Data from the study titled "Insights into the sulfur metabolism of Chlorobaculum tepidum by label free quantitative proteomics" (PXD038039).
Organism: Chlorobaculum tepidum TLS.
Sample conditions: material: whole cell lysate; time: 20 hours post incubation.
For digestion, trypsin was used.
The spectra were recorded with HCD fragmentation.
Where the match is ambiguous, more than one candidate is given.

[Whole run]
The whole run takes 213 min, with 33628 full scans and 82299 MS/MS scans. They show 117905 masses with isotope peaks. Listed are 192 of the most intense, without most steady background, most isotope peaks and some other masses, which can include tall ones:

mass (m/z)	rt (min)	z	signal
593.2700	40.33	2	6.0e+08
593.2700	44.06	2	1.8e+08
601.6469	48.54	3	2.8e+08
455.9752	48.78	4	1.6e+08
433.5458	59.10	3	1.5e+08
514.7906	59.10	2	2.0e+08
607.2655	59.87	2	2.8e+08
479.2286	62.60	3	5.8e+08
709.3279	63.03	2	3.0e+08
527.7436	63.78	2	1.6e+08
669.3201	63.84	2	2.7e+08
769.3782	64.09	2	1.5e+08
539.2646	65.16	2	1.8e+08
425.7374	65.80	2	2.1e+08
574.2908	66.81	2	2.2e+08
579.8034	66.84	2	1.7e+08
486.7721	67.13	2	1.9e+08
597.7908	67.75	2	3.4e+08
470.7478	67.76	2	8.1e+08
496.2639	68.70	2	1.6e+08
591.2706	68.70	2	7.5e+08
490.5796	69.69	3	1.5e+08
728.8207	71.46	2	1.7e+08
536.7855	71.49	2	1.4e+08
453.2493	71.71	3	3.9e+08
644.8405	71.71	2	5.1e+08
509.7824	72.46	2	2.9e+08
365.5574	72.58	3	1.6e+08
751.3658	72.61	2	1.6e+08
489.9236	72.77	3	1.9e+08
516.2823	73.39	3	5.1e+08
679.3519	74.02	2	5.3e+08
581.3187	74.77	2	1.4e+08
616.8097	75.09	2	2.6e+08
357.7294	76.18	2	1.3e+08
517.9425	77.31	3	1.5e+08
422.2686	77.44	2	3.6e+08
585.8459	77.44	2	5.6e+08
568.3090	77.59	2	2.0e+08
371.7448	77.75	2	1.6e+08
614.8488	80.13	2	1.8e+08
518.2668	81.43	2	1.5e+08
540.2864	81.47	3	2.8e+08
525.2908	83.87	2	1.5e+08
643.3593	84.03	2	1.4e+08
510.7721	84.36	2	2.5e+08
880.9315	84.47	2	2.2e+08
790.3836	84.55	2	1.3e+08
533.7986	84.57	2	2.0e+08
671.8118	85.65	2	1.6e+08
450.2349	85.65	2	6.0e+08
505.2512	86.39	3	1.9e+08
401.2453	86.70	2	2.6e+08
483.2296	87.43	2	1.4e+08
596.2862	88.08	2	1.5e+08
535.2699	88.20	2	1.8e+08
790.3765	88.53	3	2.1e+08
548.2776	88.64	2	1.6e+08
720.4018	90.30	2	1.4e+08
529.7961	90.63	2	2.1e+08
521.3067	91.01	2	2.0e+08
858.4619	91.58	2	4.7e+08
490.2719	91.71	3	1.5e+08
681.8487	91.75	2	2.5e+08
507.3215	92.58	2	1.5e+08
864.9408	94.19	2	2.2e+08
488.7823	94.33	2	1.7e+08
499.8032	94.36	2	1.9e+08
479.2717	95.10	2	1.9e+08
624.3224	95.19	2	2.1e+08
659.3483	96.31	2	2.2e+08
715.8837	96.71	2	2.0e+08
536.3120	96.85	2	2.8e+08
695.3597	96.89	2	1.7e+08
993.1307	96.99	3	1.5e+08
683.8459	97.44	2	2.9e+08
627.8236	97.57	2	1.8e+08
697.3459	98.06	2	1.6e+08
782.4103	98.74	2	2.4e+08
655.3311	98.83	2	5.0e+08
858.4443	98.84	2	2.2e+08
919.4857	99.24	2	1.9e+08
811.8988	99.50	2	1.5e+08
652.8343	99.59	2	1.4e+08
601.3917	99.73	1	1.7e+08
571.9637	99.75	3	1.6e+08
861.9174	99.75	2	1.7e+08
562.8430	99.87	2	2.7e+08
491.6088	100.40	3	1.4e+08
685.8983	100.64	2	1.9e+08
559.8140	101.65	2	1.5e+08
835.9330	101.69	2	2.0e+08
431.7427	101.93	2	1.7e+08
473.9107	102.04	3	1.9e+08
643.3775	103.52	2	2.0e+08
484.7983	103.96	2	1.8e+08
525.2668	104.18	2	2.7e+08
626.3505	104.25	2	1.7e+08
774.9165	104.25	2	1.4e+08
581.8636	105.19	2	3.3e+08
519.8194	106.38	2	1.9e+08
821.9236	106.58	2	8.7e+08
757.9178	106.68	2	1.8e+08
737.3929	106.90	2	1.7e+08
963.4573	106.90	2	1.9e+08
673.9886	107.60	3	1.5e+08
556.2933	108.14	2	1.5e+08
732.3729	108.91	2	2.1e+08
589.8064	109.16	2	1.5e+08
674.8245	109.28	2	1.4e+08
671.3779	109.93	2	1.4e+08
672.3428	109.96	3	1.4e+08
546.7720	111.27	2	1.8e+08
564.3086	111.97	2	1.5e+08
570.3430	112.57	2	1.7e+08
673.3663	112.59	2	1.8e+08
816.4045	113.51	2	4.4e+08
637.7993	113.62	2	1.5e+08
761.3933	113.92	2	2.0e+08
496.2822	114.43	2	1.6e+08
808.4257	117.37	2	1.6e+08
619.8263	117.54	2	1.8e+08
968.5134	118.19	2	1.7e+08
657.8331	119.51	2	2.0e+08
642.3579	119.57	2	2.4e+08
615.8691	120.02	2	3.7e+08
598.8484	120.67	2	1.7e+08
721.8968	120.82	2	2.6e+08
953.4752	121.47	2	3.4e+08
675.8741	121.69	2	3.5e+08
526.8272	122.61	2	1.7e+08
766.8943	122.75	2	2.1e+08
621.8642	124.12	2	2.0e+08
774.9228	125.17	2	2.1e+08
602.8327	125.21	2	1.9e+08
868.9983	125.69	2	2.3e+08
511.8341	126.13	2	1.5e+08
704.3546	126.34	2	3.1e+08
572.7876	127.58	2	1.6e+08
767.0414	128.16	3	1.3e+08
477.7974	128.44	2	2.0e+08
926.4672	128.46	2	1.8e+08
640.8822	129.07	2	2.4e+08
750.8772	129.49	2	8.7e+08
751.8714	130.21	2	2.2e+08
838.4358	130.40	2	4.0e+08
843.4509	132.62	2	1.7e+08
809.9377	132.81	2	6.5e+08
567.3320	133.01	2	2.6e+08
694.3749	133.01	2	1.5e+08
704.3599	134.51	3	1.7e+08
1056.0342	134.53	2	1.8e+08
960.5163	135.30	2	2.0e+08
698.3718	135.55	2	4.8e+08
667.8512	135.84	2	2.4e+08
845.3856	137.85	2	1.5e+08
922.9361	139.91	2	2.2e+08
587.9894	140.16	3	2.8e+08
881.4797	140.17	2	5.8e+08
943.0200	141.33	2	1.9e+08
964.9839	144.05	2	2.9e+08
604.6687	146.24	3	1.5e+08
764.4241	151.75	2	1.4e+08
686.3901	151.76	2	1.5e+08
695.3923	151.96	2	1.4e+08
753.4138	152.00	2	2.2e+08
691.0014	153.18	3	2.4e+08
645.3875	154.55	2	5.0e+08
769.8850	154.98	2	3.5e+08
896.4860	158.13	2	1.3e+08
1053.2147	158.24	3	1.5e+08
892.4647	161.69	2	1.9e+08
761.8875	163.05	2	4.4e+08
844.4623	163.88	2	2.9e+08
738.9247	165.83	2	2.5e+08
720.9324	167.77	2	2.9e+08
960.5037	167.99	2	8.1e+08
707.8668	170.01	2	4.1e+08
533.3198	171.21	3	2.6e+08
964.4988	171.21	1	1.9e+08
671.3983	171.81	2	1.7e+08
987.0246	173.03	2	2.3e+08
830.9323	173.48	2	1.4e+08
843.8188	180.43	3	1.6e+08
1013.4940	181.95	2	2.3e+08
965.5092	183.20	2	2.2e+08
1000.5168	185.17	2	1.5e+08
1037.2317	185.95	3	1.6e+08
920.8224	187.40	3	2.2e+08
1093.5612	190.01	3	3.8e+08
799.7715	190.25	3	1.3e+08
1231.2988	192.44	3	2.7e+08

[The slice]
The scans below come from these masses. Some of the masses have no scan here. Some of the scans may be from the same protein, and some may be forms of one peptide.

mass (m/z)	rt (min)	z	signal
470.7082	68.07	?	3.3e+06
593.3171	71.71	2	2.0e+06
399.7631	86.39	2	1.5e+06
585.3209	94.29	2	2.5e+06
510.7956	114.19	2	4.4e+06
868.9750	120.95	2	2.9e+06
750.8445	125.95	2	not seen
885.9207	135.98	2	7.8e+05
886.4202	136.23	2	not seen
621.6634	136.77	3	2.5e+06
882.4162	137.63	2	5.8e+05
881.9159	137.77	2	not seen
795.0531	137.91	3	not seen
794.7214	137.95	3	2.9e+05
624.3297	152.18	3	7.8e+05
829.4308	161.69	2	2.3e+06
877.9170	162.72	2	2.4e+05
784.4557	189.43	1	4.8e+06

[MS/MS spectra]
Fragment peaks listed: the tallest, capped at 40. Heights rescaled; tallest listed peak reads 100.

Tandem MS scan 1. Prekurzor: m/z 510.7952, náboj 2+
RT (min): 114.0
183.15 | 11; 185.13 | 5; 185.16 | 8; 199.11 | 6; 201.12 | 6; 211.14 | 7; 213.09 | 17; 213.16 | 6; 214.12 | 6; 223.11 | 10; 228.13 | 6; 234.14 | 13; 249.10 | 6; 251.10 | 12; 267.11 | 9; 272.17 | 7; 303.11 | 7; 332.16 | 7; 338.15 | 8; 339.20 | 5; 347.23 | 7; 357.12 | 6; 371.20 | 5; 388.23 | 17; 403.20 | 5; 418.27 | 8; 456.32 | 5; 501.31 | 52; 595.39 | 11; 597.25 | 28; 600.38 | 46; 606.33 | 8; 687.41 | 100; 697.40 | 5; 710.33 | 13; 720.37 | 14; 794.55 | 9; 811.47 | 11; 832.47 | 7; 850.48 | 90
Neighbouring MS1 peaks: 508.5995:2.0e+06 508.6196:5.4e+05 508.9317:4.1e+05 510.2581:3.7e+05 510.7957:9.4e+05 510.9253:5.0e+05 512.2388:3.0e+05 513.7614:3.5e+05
ID: GIYSVLNVR
Reliability: 99%
Not ruled out: -
From: N-acetyl-gamma-glutamyl-phosphate reductase (argC, Q8KDE3)
Labelled peaks: {"internal VL-CO": 185.16, "internal VL": 213.16, "internal NV": 214.12, "internal YS-CO": 223.11, "internal LN": 228.13, "internal YS": 251.10, "y3-NH3": 371.20, "y3": 388.23, "b4-H2O": 403.20, "y4": 501.31, "y5": 600.38, "y6": 687.41, "y7-H2O": 832.47, "y7": 850.48}

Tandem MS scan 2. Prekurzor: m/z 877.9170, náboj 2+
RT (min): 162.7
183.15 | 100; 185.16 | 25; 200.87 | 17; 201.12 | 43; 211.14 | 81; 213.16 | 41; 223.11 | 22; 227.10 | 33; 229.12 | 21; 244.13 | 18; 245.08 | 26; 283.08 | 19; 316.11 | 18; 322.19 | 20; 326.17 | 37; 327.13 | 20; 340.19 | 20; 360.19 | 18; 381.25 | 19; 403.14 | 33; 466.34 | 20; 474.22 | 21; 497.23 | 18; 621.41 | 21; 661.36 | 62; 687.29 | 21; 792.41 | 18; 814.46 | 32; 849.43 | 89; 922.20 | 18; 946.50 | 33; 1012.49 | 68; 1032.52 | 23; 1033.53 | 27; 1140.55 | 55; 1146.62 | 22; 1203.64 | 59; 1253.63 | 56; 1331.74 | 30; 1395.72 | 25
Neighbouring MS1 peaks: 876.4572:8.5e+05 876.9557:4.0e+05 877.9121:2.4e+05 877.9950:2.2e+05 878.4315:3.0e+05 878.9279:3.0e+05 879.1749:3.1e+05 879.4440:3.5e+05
ID: SAEDVLQYGMPELFR
Reliability: 90%
Not ruled out: -
From: N-acetyl-gamma-glutamyl-phosphate reductase (argC, Q8KDE3)
Labelled peaks: {"internal AED": 316.11, "y2": 322.19, "internal PEL": 340.19, "b4": 403.14, "y5": 661.36, "y6": 792.41, "y7": 849.43, "y8": 1012.49, "y9": 1140.55, "y10": 1253.63}

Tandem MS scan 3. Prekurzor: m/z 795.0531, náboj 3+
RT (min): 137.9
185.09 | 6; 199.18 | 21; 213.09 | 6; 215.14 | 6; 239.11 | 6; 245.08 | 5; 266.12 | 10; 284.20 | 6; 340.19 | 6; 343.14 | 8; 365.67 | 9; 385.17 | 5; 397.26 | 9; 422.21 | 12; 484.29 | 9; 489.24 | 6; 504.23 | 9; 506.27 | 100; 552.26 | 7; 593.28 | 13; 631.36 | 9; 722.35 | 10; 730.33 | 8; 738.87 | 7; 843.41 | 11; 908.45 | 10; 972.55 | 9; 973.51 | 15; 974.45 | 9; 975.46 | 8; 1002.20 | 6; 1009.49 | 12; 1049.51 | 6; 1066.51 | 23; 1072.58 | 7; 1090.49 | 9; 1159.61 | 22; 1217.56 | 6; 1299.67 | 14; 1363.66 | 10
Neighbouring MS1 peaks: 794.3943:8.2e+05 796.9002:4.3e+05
ID: HQHTPEIMQTLGTSVTDPSFR as its M+1 isotope
Reliability: 85%
Not ruled out: HQHTPEIMQ[Deamidated]TLGTSVTDPSFR, 10%
Either deamidation, or the instrument picked a heavier isotope.
From: N-acetyl-gamma-glutamyl-phosphate reductase (argC, Q8KDE3)
Labelled peaks for the leading candidate: {"internal PS": 185.09, "internal DP": 213.09, "internal TL": 215.14, "internal HT": 239.11, "b2": 266.12, "internal PEI": 340.19, "b6 2+": 365.67, "b3-H2O": 385.17, "b7 2+": 422.21, "y4-NH3": 489.24, "b4": 504.23, "y4": 506.27, "b10-H2O 2+": 593.28, "y6": 722.35, "b6": 730.33, "b7": 843.41, "y8": 908.45, "b8": 974.45, "y9": 1009.49, "y10": 1066.51}

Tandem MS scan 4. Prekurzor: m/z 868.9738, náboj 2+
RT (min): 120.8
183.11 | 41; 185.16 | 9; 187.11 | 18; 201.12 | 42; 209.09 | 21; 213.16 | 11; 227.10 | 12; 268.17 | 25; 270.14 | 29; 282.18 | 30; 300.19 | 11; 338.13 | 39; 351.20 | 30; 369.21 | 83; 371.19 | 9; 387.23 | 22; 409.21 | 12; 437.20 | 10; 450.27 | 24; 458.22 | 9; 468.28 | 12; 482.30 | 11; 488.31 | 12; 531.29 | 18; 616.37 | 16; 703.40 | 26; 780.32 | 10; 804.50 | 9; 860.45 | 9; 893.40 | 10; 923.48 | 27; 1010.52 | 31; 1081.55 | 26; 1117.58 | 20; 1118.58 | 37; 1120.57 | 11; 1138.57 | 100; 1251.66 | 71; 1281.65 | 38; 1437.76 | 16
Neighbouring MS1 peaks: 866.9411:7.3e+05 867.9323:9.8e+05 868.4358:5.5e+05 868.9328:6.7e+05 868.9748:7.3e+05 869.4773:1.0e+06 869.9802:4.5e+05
ID: VTVSVIGASGYSGAELVK
Reliability: 99%
Not ruled out: -
From: N-acetyl-gamma-glutamyl-phosphate reductase (argC, Q8KDE3)
Labelled peaks: {"b2-H2O": 183.11, "internal VI-CO": 185.16, "internal VS": 187.11, "b2": 201.12, "internal VI": 213.16, "b3-H2O": 282.18, "b3": 300.19, "b4-H2O": 369.21, "internal GAEL": 371.19, "b4": 387.23, "b5-H2O": 468.28, "y4": 488.31, "y6": 616.37, "y7": 703.40, "y9": 923.48, "y10": 1010.52, "y11": 1081.55, "y12-H2O": 1120.57, "y12": 1138.57, "y13": 1251.66, "y15": 1437.76}

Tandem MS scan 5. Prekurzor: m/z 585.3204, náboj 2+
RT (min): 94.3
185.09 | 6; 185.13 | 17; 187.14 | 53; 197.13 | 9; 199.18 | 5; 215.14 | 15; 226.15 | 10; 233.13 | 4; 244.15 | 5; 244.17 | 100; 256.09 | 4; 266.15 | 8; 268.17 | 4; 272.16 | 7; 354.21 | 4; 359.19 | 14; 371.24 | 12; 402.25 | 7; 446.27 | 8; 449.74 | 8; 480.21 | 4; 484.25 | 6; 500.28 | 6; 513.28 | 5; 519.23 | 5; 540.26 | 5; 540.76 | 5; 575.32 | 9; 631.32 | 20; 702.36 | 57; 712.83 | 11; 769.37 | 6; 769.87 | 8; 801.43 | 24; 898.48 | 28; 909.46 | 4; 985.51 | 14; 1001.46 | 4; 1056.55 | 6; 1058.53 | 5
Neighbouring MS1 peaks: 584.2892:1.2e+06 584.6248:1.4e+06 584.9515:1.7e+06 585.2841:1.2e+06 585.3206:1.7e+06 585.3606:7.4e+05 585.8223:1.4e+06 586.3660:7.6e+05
ID: LASPVAMEPVR
Reliability: 99%
Not ruled out: -
From: N-acetyl-gamma-glutamyl-phosphate reductase (argC, Q8KDE3)
Labelled peaks: {"internal SP": 185.09, "b2": 185.13, "internal PV": 197.13, "a3": 244.17, "internal PVA": 268.17, "b3": 272.16, "y3-NH3": 354.21, "y3": 371.24, "y8 2+": 449.74, "y9-H2O 2+": 484.25, "y4": 500.28, "y5": 631.32, "y6": 702.36, "y7": 801.43, "y8": 898.48, "y9": 985.51, "y10": 1056.55}

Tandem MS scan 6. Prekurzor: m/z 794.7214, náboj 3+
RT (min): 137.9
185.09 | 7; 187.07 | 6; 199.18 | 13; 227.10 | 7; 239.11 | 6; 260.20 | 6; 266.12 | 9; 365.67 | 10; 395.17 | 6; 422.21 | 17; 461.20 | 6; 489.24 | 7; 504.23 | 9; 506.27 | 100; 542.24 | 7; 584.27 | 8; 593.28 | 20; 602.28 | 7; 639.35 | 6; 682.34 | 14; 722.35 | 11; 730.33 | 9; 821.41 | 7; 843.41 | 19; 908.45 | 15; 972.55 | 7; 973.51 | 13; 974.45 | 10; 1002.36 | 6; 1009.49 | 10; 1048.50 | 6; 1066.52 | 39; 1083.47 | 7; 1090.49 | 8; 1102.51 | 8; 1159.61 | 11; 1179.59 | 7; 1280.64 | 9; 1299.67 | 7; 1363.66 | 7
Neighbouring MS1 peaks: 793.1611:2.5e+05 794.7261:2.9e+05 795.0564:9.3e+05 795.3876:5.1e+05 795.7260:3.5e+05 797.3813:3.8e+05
ID: HQHTPEIMQTLGTSVTDPSFR
Reliability: 99%
Not ruled out: -
From: N-acetyl-gamma-glutamyl-phosphate reductase (argC, Q8KDE3)
Labelled peaks: {"internal PS": 185.09, "internal PE": 227.10, "internal HT": 239.11, "b2": 266.12, "b6 2+": 365.67, "b7 2+": 422.21, "y4-NH3": 489.24, "b4": 504.23, "y4": 506.27, "b10-H2O 2+": 593.28, "b10 2+": 602.28, "y6": 722.35, "b6": 730.33, "y7": 821.41, "b7": 843.41, "y8": 908.45, "b8": 974.45, "y9": 1009.49, "y10-H2O": 1048.50, "y10": 1066.52, "b9": 1102.51, "y11": 1179.59, "y12": 1280.64}

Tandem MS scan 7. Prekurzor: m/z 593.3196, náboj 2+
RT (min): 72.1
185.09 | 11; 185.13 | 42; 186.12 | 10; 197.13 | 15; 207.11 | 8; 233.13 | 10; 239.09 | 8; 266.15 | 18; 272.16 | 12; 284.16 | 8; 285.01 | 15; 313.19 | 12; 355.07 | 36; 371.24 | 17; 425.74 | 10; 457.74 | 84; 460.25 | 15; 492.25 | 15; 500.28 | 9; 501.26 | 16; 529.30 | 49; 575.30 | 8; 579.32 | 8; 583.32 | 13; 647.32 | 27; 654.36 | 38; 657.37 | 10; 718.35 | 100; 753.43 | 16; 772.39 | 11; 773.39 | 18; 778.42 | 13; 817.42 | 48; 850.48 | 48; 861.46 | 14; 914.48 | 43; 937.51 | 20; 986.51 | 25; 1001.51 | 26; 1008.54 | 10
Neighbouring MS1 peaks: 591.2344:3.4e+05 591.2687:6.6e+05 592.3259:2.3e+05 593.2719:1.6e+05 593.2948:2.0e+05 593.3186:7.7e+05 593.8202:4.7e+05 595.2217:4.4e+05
Relative to scan 5, the neutral mass is about 16.00 Da heavier. The peaks in common include scan 5's b2, b3, y3 and y4. Shifted by that mass, divided by the ion's charge: scan 5's y5 to 647.32, y6 to 718.35, y7 to 817.42, y8 to 914.48, y8 2+ to 457.74.
ID: LASPVAM[Oxidation]EPVR
Reliability: 99%
Not ruled out: -
From: N-acetyl-gamma-glutamyl-phosphate reductase (argC, Q8KDE3)
Labelled peaks: {"internal SP": 185.09, "b2": 185.13, "internal PV": 197.13, "internal SPV-H2O": 266.15, "b3": 272.16, "internal SPV": 284.16, "y3": 371.24, "y8-CH4SO 2+": 425.74, "y8 2+": 457.74, "y9-H2O 2+": 492.25, "y4": 500.28, "y9 2+": 501.26, "y5-CH4SO": 583.32, "y5": 647.32, "y6-CH4SO": 654.36, "y6": 718.35, "y7-CH4SO": 753.43, "y7": 817.42, "y8-CH4SO": 850.48, "y8": 914.48, "y9-CH4SO": 937.51, "y9": 1001.51, "y10-CH4SO": 1008.54}

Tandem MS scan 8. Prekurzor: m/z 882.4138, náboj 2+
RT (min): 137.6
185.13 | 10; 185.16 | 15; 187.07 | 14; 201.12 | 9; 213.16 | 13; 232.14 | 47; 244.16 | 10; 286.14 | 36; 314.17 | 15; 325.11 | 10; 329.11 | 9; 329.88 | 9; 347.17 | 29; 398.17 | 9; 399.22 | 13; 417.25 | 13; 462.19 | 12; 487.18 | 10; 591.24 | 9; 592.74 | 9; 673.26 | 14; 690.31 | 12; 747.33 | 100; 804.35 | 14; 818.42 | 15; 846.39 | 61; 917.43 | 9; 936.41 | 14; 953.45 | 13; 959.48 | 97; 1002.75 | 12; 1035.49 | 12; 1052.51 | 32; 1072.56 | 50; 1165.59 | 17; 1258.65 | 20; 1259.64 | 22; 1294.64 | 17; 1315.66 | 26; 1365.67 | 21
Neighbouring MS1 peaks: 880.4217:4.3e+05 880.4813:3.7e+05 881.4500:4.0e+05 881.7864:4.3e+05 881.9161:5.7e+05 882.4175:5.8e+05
ID: SGSDTGWLLVGVEDDGR as its M+1 isotope
Reliability: 99%
Not ruled out: -
From: Schlafen AlbA-2 domain-containing protein (CT0676, Q8KEL2)
Labelled peaks: {"internal LV-CO": 185.16, "internal LV": 213.16, "y2": 232.14, "internal GVE": 286.14, "b4-H2O": 329.11, "y3": 347.17, "y4": 462.19, "b6-H2O": 487.18, "y5": 591.24, "b7-H2O": 673.26, "y6": 690.31, "y7": 747.33, "b8": 804.35, "y8": 846.39, "b9": 917.43, "y9": 959.48, "y10": 1072.56, "y11": 1258.65, "y11 isotope": 1259.64, "y12": 1315.66}

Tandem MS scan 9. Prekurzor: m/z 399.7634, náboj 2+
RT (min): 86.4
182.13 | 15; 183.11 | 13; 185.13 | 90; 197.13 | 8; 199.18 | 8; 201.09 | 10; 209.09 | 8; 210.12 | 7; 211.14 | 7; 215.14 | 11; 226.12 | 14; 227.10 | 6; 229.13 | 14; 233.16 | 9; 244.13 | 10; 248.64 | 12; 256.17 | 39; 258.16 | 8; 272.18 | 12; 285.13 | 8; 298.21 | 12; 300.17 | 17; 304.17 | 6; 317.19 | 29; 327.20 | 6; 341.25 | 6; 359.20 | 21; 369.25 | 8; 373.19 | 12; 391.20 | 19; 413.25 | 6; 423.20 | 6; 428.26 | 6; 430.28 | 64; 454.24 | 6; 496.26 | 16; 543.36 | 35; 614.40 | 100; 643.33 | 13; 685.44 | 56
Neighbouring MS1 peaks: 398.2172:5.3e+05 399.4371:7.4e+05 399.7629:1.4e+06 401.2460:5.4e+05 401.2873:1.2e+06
ID: LAALIAAR
Reliability: 99%
Not ruled out: -
From: Schlafen AlbA-2 domain-containing protein (CT0676, Q8KEL2)
Labelled peaks: {"b2": 185.13, "y2-NH3": 229.13, "b3": 256.17, "internal ALI": 298.21, "y3-NH3": 300.17, "y3": 317.19, "a4": 341.25, "b4": 369.25, "y4-NH3": 413.25, "y4": 430.28, "y5": 543.36, "y6": 614.40, "y7": 685.44}

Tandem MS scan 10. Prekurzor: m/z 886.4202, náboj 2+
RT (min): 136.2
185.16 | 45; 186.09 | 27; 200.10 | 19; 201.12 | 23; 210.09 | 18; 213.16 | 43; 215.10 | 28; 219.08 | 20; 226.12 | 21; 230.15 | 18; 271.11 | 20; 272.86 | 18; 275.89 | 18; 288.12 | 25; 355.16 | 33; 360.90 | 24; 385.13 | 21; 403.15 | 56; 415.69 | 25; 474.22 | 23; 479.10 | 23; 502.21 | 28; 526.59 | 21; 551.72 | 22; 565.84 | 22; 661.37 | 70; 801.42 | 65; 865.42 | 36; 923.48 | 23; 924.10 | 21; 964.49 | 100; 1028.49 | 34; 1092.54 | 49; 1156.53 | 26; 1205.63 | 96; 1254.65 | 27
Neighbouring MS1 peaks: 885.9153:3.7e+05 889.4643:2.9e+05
ID: SAEDVLQYGM[Oxidation]PELFR as its M+1 isotope
Reliability: 99%
Not ruled out: -
From: N-acetyl-gamma-glutamyl-phosphate reductase (argC, Q8KDE3)
Labelled peaks: {"b3": 288.12, "b4-H2O": 385.13, "b4": 403.15, "a5": 474.22, "b5": 502.21, "y5": 661.37, "y7": 865.42, "y8-CH4SO": 964.49, "y8": 1028.49, "y9-CH4SO": 1092.54, "y10-CH4SO": 1205.63}

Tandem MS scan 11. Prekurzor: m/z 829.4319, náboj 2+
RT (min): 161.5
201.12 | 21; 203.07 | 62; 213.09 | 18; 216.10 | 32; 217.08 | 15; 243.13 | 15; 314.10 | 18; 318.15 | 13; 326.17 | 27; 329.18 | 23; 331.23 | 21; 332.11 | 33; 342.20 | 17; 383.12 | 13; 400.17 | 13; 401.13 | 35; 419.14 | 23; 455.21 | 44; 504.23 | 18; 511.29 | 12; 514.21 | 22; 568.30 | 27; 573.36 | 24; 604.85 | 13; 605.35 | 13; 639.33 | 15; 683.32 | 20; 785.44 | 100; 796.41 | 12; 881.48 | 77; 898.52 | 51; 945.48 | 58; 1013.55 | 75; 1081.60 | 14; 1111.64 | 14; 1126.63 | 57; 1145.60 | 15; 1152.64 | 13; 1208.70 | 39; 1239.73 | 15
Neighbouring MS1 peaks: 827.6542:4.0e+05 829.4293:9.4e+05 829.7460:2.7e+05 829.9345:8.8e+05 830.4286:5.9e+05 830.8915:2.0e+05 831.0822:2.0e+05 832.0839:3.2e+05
ID: SDESLLDLPDLELAK
Reliability: 99%
Not ruled out: -
From: Schlafen AlbA-2 domain-containing protein (CT0676, Q8KEL2)
Labelled peaks: {"y2-NH3": 201.12, "b2": 203.07, "internal PD": 213.09, "internal ES": 217.08, "internal LE": 243.13, "b3-H2O": 314.10, "internal DLP": 326.17, "y3": 331.23, "b3": 332.11, "internal LLD": 342.20, "b4-H2O": 401.13, "b4": 419.14, "internal PDLE": 455.21, "b5-H2O": 514.21, "internal PDLEL": 568.30, "y5": 573.36, "internal PDLELA": 639.33, "y7": 785.44, "y8": 898.52, "y9": 1013.55, "y10": 1126.63, "y11": 1239.73}

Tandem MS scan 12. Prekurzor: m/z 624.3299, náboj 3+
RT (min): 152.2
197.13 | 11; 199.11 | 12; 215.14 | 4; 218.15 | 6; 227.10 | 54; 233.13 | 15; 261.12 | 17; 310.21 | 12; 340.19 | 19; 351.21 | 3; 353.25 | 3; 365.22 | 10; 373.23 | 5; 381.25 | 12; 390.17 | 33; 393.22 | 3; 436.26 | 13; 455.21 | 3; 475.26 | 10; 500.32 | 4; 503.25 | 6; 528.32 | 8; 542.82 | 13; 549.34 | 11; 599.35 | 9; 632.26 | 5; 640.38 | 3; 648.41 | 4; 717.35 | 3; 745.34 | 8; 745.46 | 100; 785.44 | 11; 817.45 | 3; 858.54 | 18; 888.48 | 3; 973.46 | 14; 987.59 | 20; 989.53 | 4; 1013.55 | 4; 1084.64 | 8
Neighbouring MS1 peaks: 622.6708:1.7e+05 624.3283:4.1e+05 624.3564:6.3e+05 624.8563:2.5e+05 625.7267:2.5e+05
Compared with scan 11, the neutral mass is about 213.12 Da heavier. Shared peaks include scan 11's y7 and y9. Shifted by that mass: scan 11's b4 to 632.26 (b6 here).
ID: GRSDESLLDLPDLELAK
Reliability: 90%
Not ruled out: -
From: Schlafen AlbA-2 domain-containing protein (CT0676, Q8KEL2)
Labelled peaks: {"y2": 218.15, "y7 2+": 393.22, "b6": 632.26, "a7": 717.35, "b7": 745.34, "y7": 785.44, "b9": 973.46, "y9": 1013.55}

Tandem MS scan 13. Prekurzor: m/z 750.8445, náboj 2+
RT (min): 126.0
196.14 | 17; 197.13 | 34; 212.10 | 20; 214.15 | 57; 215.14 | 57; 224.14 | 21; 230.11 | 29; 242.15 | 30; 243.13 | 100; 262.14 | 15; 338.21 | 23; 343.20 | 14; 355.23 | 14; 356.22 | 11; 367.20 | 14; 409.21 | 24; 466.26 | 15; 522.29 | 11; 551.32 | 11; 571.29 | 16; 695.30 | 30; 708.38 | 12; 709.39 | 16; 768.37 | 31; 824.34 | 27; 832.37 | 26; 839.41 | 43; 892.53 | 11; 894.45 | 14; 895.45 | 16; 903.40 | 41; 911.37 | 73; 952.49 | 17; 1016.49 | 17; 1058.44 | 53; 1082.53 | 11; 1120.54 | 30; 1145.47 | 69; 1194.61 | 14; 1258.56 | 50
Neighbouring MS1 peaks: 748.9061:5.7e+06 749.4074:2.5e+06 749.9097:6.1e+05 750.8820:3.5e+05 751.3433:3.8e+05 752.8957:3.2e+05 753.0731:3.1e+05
ID: LELSFSEMSGNMR
Reliability: 99%
Not ruled out: -
From: N-acetyl-gamma-glutamyl-phosphate reductase (argC, Q8KDE3)
Labelled peaks: {"a2": 215.14, "b2": 243.13, "b3-H2O": 338.21, "b3": 356.22, "y6": 695.30, "y7": 824.34, "y8": 911.37, "y9": 1058.44, "y10": 1145.47, "y11": 1258.56}
Likely co-fragmented peptide: QLLEIAGGM[Oxidation]GFGYK, 2+, precursor 750.38. Ions: b2 242.15, b3 355.23, y3 367.20, y5 571.29, y8 832.37, y9 903.40, y10 1016.49

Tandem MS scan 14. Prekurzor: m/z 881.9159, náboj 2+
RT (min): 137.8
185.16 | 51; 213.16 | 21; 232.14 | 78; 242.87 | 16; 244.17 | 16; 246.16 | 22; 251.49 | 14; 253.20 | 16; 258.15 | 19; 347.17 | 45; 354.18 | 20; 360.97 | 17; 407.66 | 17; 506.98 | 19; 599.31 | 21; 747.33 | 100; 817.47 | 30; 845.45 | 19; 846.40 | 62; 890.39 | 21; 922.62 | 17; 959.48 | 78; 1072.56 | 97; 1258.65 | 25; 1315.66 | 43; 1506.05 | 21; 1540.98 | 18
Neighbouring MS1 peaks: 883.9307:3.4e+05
ID: SGSDTGWLLVGVEDDGR
Reliability: 99%
Not ruled out: -
From: Schlafen AlbA-2 domain-containing protein (CT0676, Q8KEL2)
Labelled peaks: {"internal LV-CO": 185.16, "internal LV": 213.16, "y2": 232.14, "y3": 347.17, "y7": 747.33, "y8": 846.40, "y9": 959.48, "y10": 1072.56, "y11": 1258.65, "y12": 1315.66}

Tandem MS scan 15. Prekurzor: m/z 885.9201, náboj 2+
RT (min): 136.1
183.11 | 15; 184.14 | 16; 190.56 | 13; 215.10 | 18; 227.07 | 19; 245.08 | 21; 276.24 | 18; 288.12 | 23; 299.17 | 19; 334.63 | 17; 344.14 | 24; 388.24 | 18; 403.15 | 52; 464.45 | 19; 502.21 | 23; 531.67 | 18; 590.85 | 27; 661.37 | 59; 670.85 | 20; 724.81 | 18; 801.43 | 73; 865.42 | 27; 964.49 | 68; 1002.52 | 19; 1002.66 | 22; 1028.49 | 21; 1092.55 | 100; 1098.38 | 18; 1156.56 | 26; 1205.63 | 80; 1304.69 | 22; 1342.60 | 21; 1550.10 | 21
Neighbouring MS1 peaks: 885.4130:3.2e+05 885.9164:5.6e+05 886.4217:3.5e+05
Relative to scan 2, this peptide measures about 16.01 Da heavier. The peaks in common include that scan's b4 and y5. Shifted by that mass: that scan's y7 to 865.42, y8 to 1028.49, y9 to 1156.56.
ID: SAEDVLQYGM[Oxidation]PELFR
Reliability: 99%
Not ruled out: -
From: N-acetyl-gamma-glutamyl-phosphate reductase (argC, Q8KDE3)
Labelled peaks: {"b3": 288.12, "internal EDV": 344.14, "b4": 403.15, "b5": 502.21, "y5": 661.37, "y7-CH4SO": 801.43, "y7": 865.42, "y8-CH4SO": 964.49, "y8": 1028.49, "y9-CH4SO": 1092.55, "y9": 1156.56, "y10-CH4SO": 1205.63, "y11-CH4SO": 1304.69}

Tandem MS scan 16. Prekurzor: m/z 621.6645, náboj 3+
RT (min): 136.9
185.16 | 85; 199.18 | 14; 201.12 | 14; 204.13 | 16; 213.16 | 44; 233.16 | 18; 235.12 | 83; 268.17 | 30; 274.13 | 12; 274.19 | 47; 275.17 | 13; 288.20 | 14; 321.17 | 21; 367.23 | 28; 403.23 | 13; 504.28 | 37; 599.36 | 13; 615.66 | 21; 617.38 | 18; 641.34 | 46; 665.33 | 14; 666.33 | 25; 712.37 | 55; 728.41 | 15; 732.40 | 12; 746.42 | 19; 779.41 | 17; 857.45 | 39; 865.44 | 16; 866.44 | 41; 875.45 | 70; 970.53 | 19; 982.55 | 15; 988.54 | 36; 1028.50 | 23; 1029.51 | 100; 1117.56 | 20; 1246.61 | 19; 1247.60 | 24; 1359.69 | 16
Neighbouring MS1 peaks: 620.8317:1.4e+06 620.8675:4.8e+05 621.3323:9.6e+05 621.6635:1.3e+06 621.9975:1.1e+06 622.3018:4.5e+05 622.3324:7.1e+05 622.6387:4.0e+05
ID: HPGIVIEELYAHTQAGK
Reliability: 99%
Not ruled out: -
From: N-acetyl-gamma-glutamyl-phosphate reductase (argC, Q8KDE3)
Labelled peaks: {"internal IV-CO": 185.16, "y2": 204.13, "internal IV": 213.16, "b2": 235.12, "internal PGI": 268.17, "b3-H2O": 274.13, "y3": 275.17, "y6 2+": 321.17, "internal PGIV": 367.23, "y4": 403.23, "y5": 504.28, "b6-H2O": 599.36, "precursor-H2O 3+": 615.66, "b6": 617.38, "y6": 641.34, "y7": 712.37, "b7-H2O": 728.41, "b7": 746.42, "b8-H2O": 857.45, "b9-H2O": 970.53, "b9": 988.54, "y10": 1117.56, "y11": 1246.61, "y11 isotope": 1247.60}

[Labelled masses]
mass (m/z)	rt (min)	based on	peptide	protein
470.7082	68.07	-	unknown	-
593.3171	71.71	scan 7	LASPVAM[Oxidation]EPVR	argC
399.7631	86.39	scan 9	LAALIAAR	Schlafen AlbA-2 domain-containing protein (Q8KEL2)
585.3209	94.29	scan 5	LASPVAMEPVR	argC
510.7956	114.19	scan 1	GIYSVLNVR	argC
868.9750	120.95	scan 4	VTVSVIGASGYSGAELVK	argC
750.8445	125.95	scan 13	LELSFSEMSGNMR	argC
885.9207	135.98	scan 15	SAEDVLQYGM[Oxidation]PELFR	argC
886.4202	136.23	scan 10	SAEDVLQYGM[Oxidation]PELFR as its M+1 isotope	argC
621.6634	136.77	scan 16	HPGIVIEELYAHTQAGK	argC
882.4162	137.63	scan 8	SGSDTGWLLVGVEDDGR as its M+1 isotope	Schlafen AlbA-2 domain-containing protein (Q8KEL2)
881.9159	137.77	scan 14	SGSDTGWLLVGVEDDGR	Schlafen AlbA-2 domain-containing protein (Q8KEL2)
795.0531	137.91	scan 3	HQHTPEIMQTLGTSVTDPSFR as its M+1 isotope	argC
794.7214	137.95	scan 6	HQHTPEIMQTLGTSVTDPSFR	argC
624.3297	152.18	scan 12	GRSDESLLDLPDLELAK	Schlafen AlbA-2 domain-containing protein (Q8KEL2)
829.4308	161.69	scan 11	SDESLLDLPDLELAK	Schlafen AlbA-2 domain-containing protein (Q8KEL2)
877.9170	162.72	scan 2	SAEDVLQYGMPELFR	argC
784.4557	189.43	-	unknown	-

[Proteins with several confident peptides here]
- Scans 1, 2, 3, 4, 5, 6, 7, 10, 13, 15 and 16: 7 peptides of N-acetyl-gamma-glutamyl-phosphate reductase (argC, Q8KDE3). These scans cover residues 11-28, 33-49, 123-137, 193-205, 212-232 and 245-264 of its 341 residues.
- Scans 8, 9, 11, 12 and 14: 4 peptides of Schlafen AlbA-2 domain-containing protein (CT0676, Q8KEL2). These scans cover residues 44-60, 77-84 and 185-201 of its 565 residues.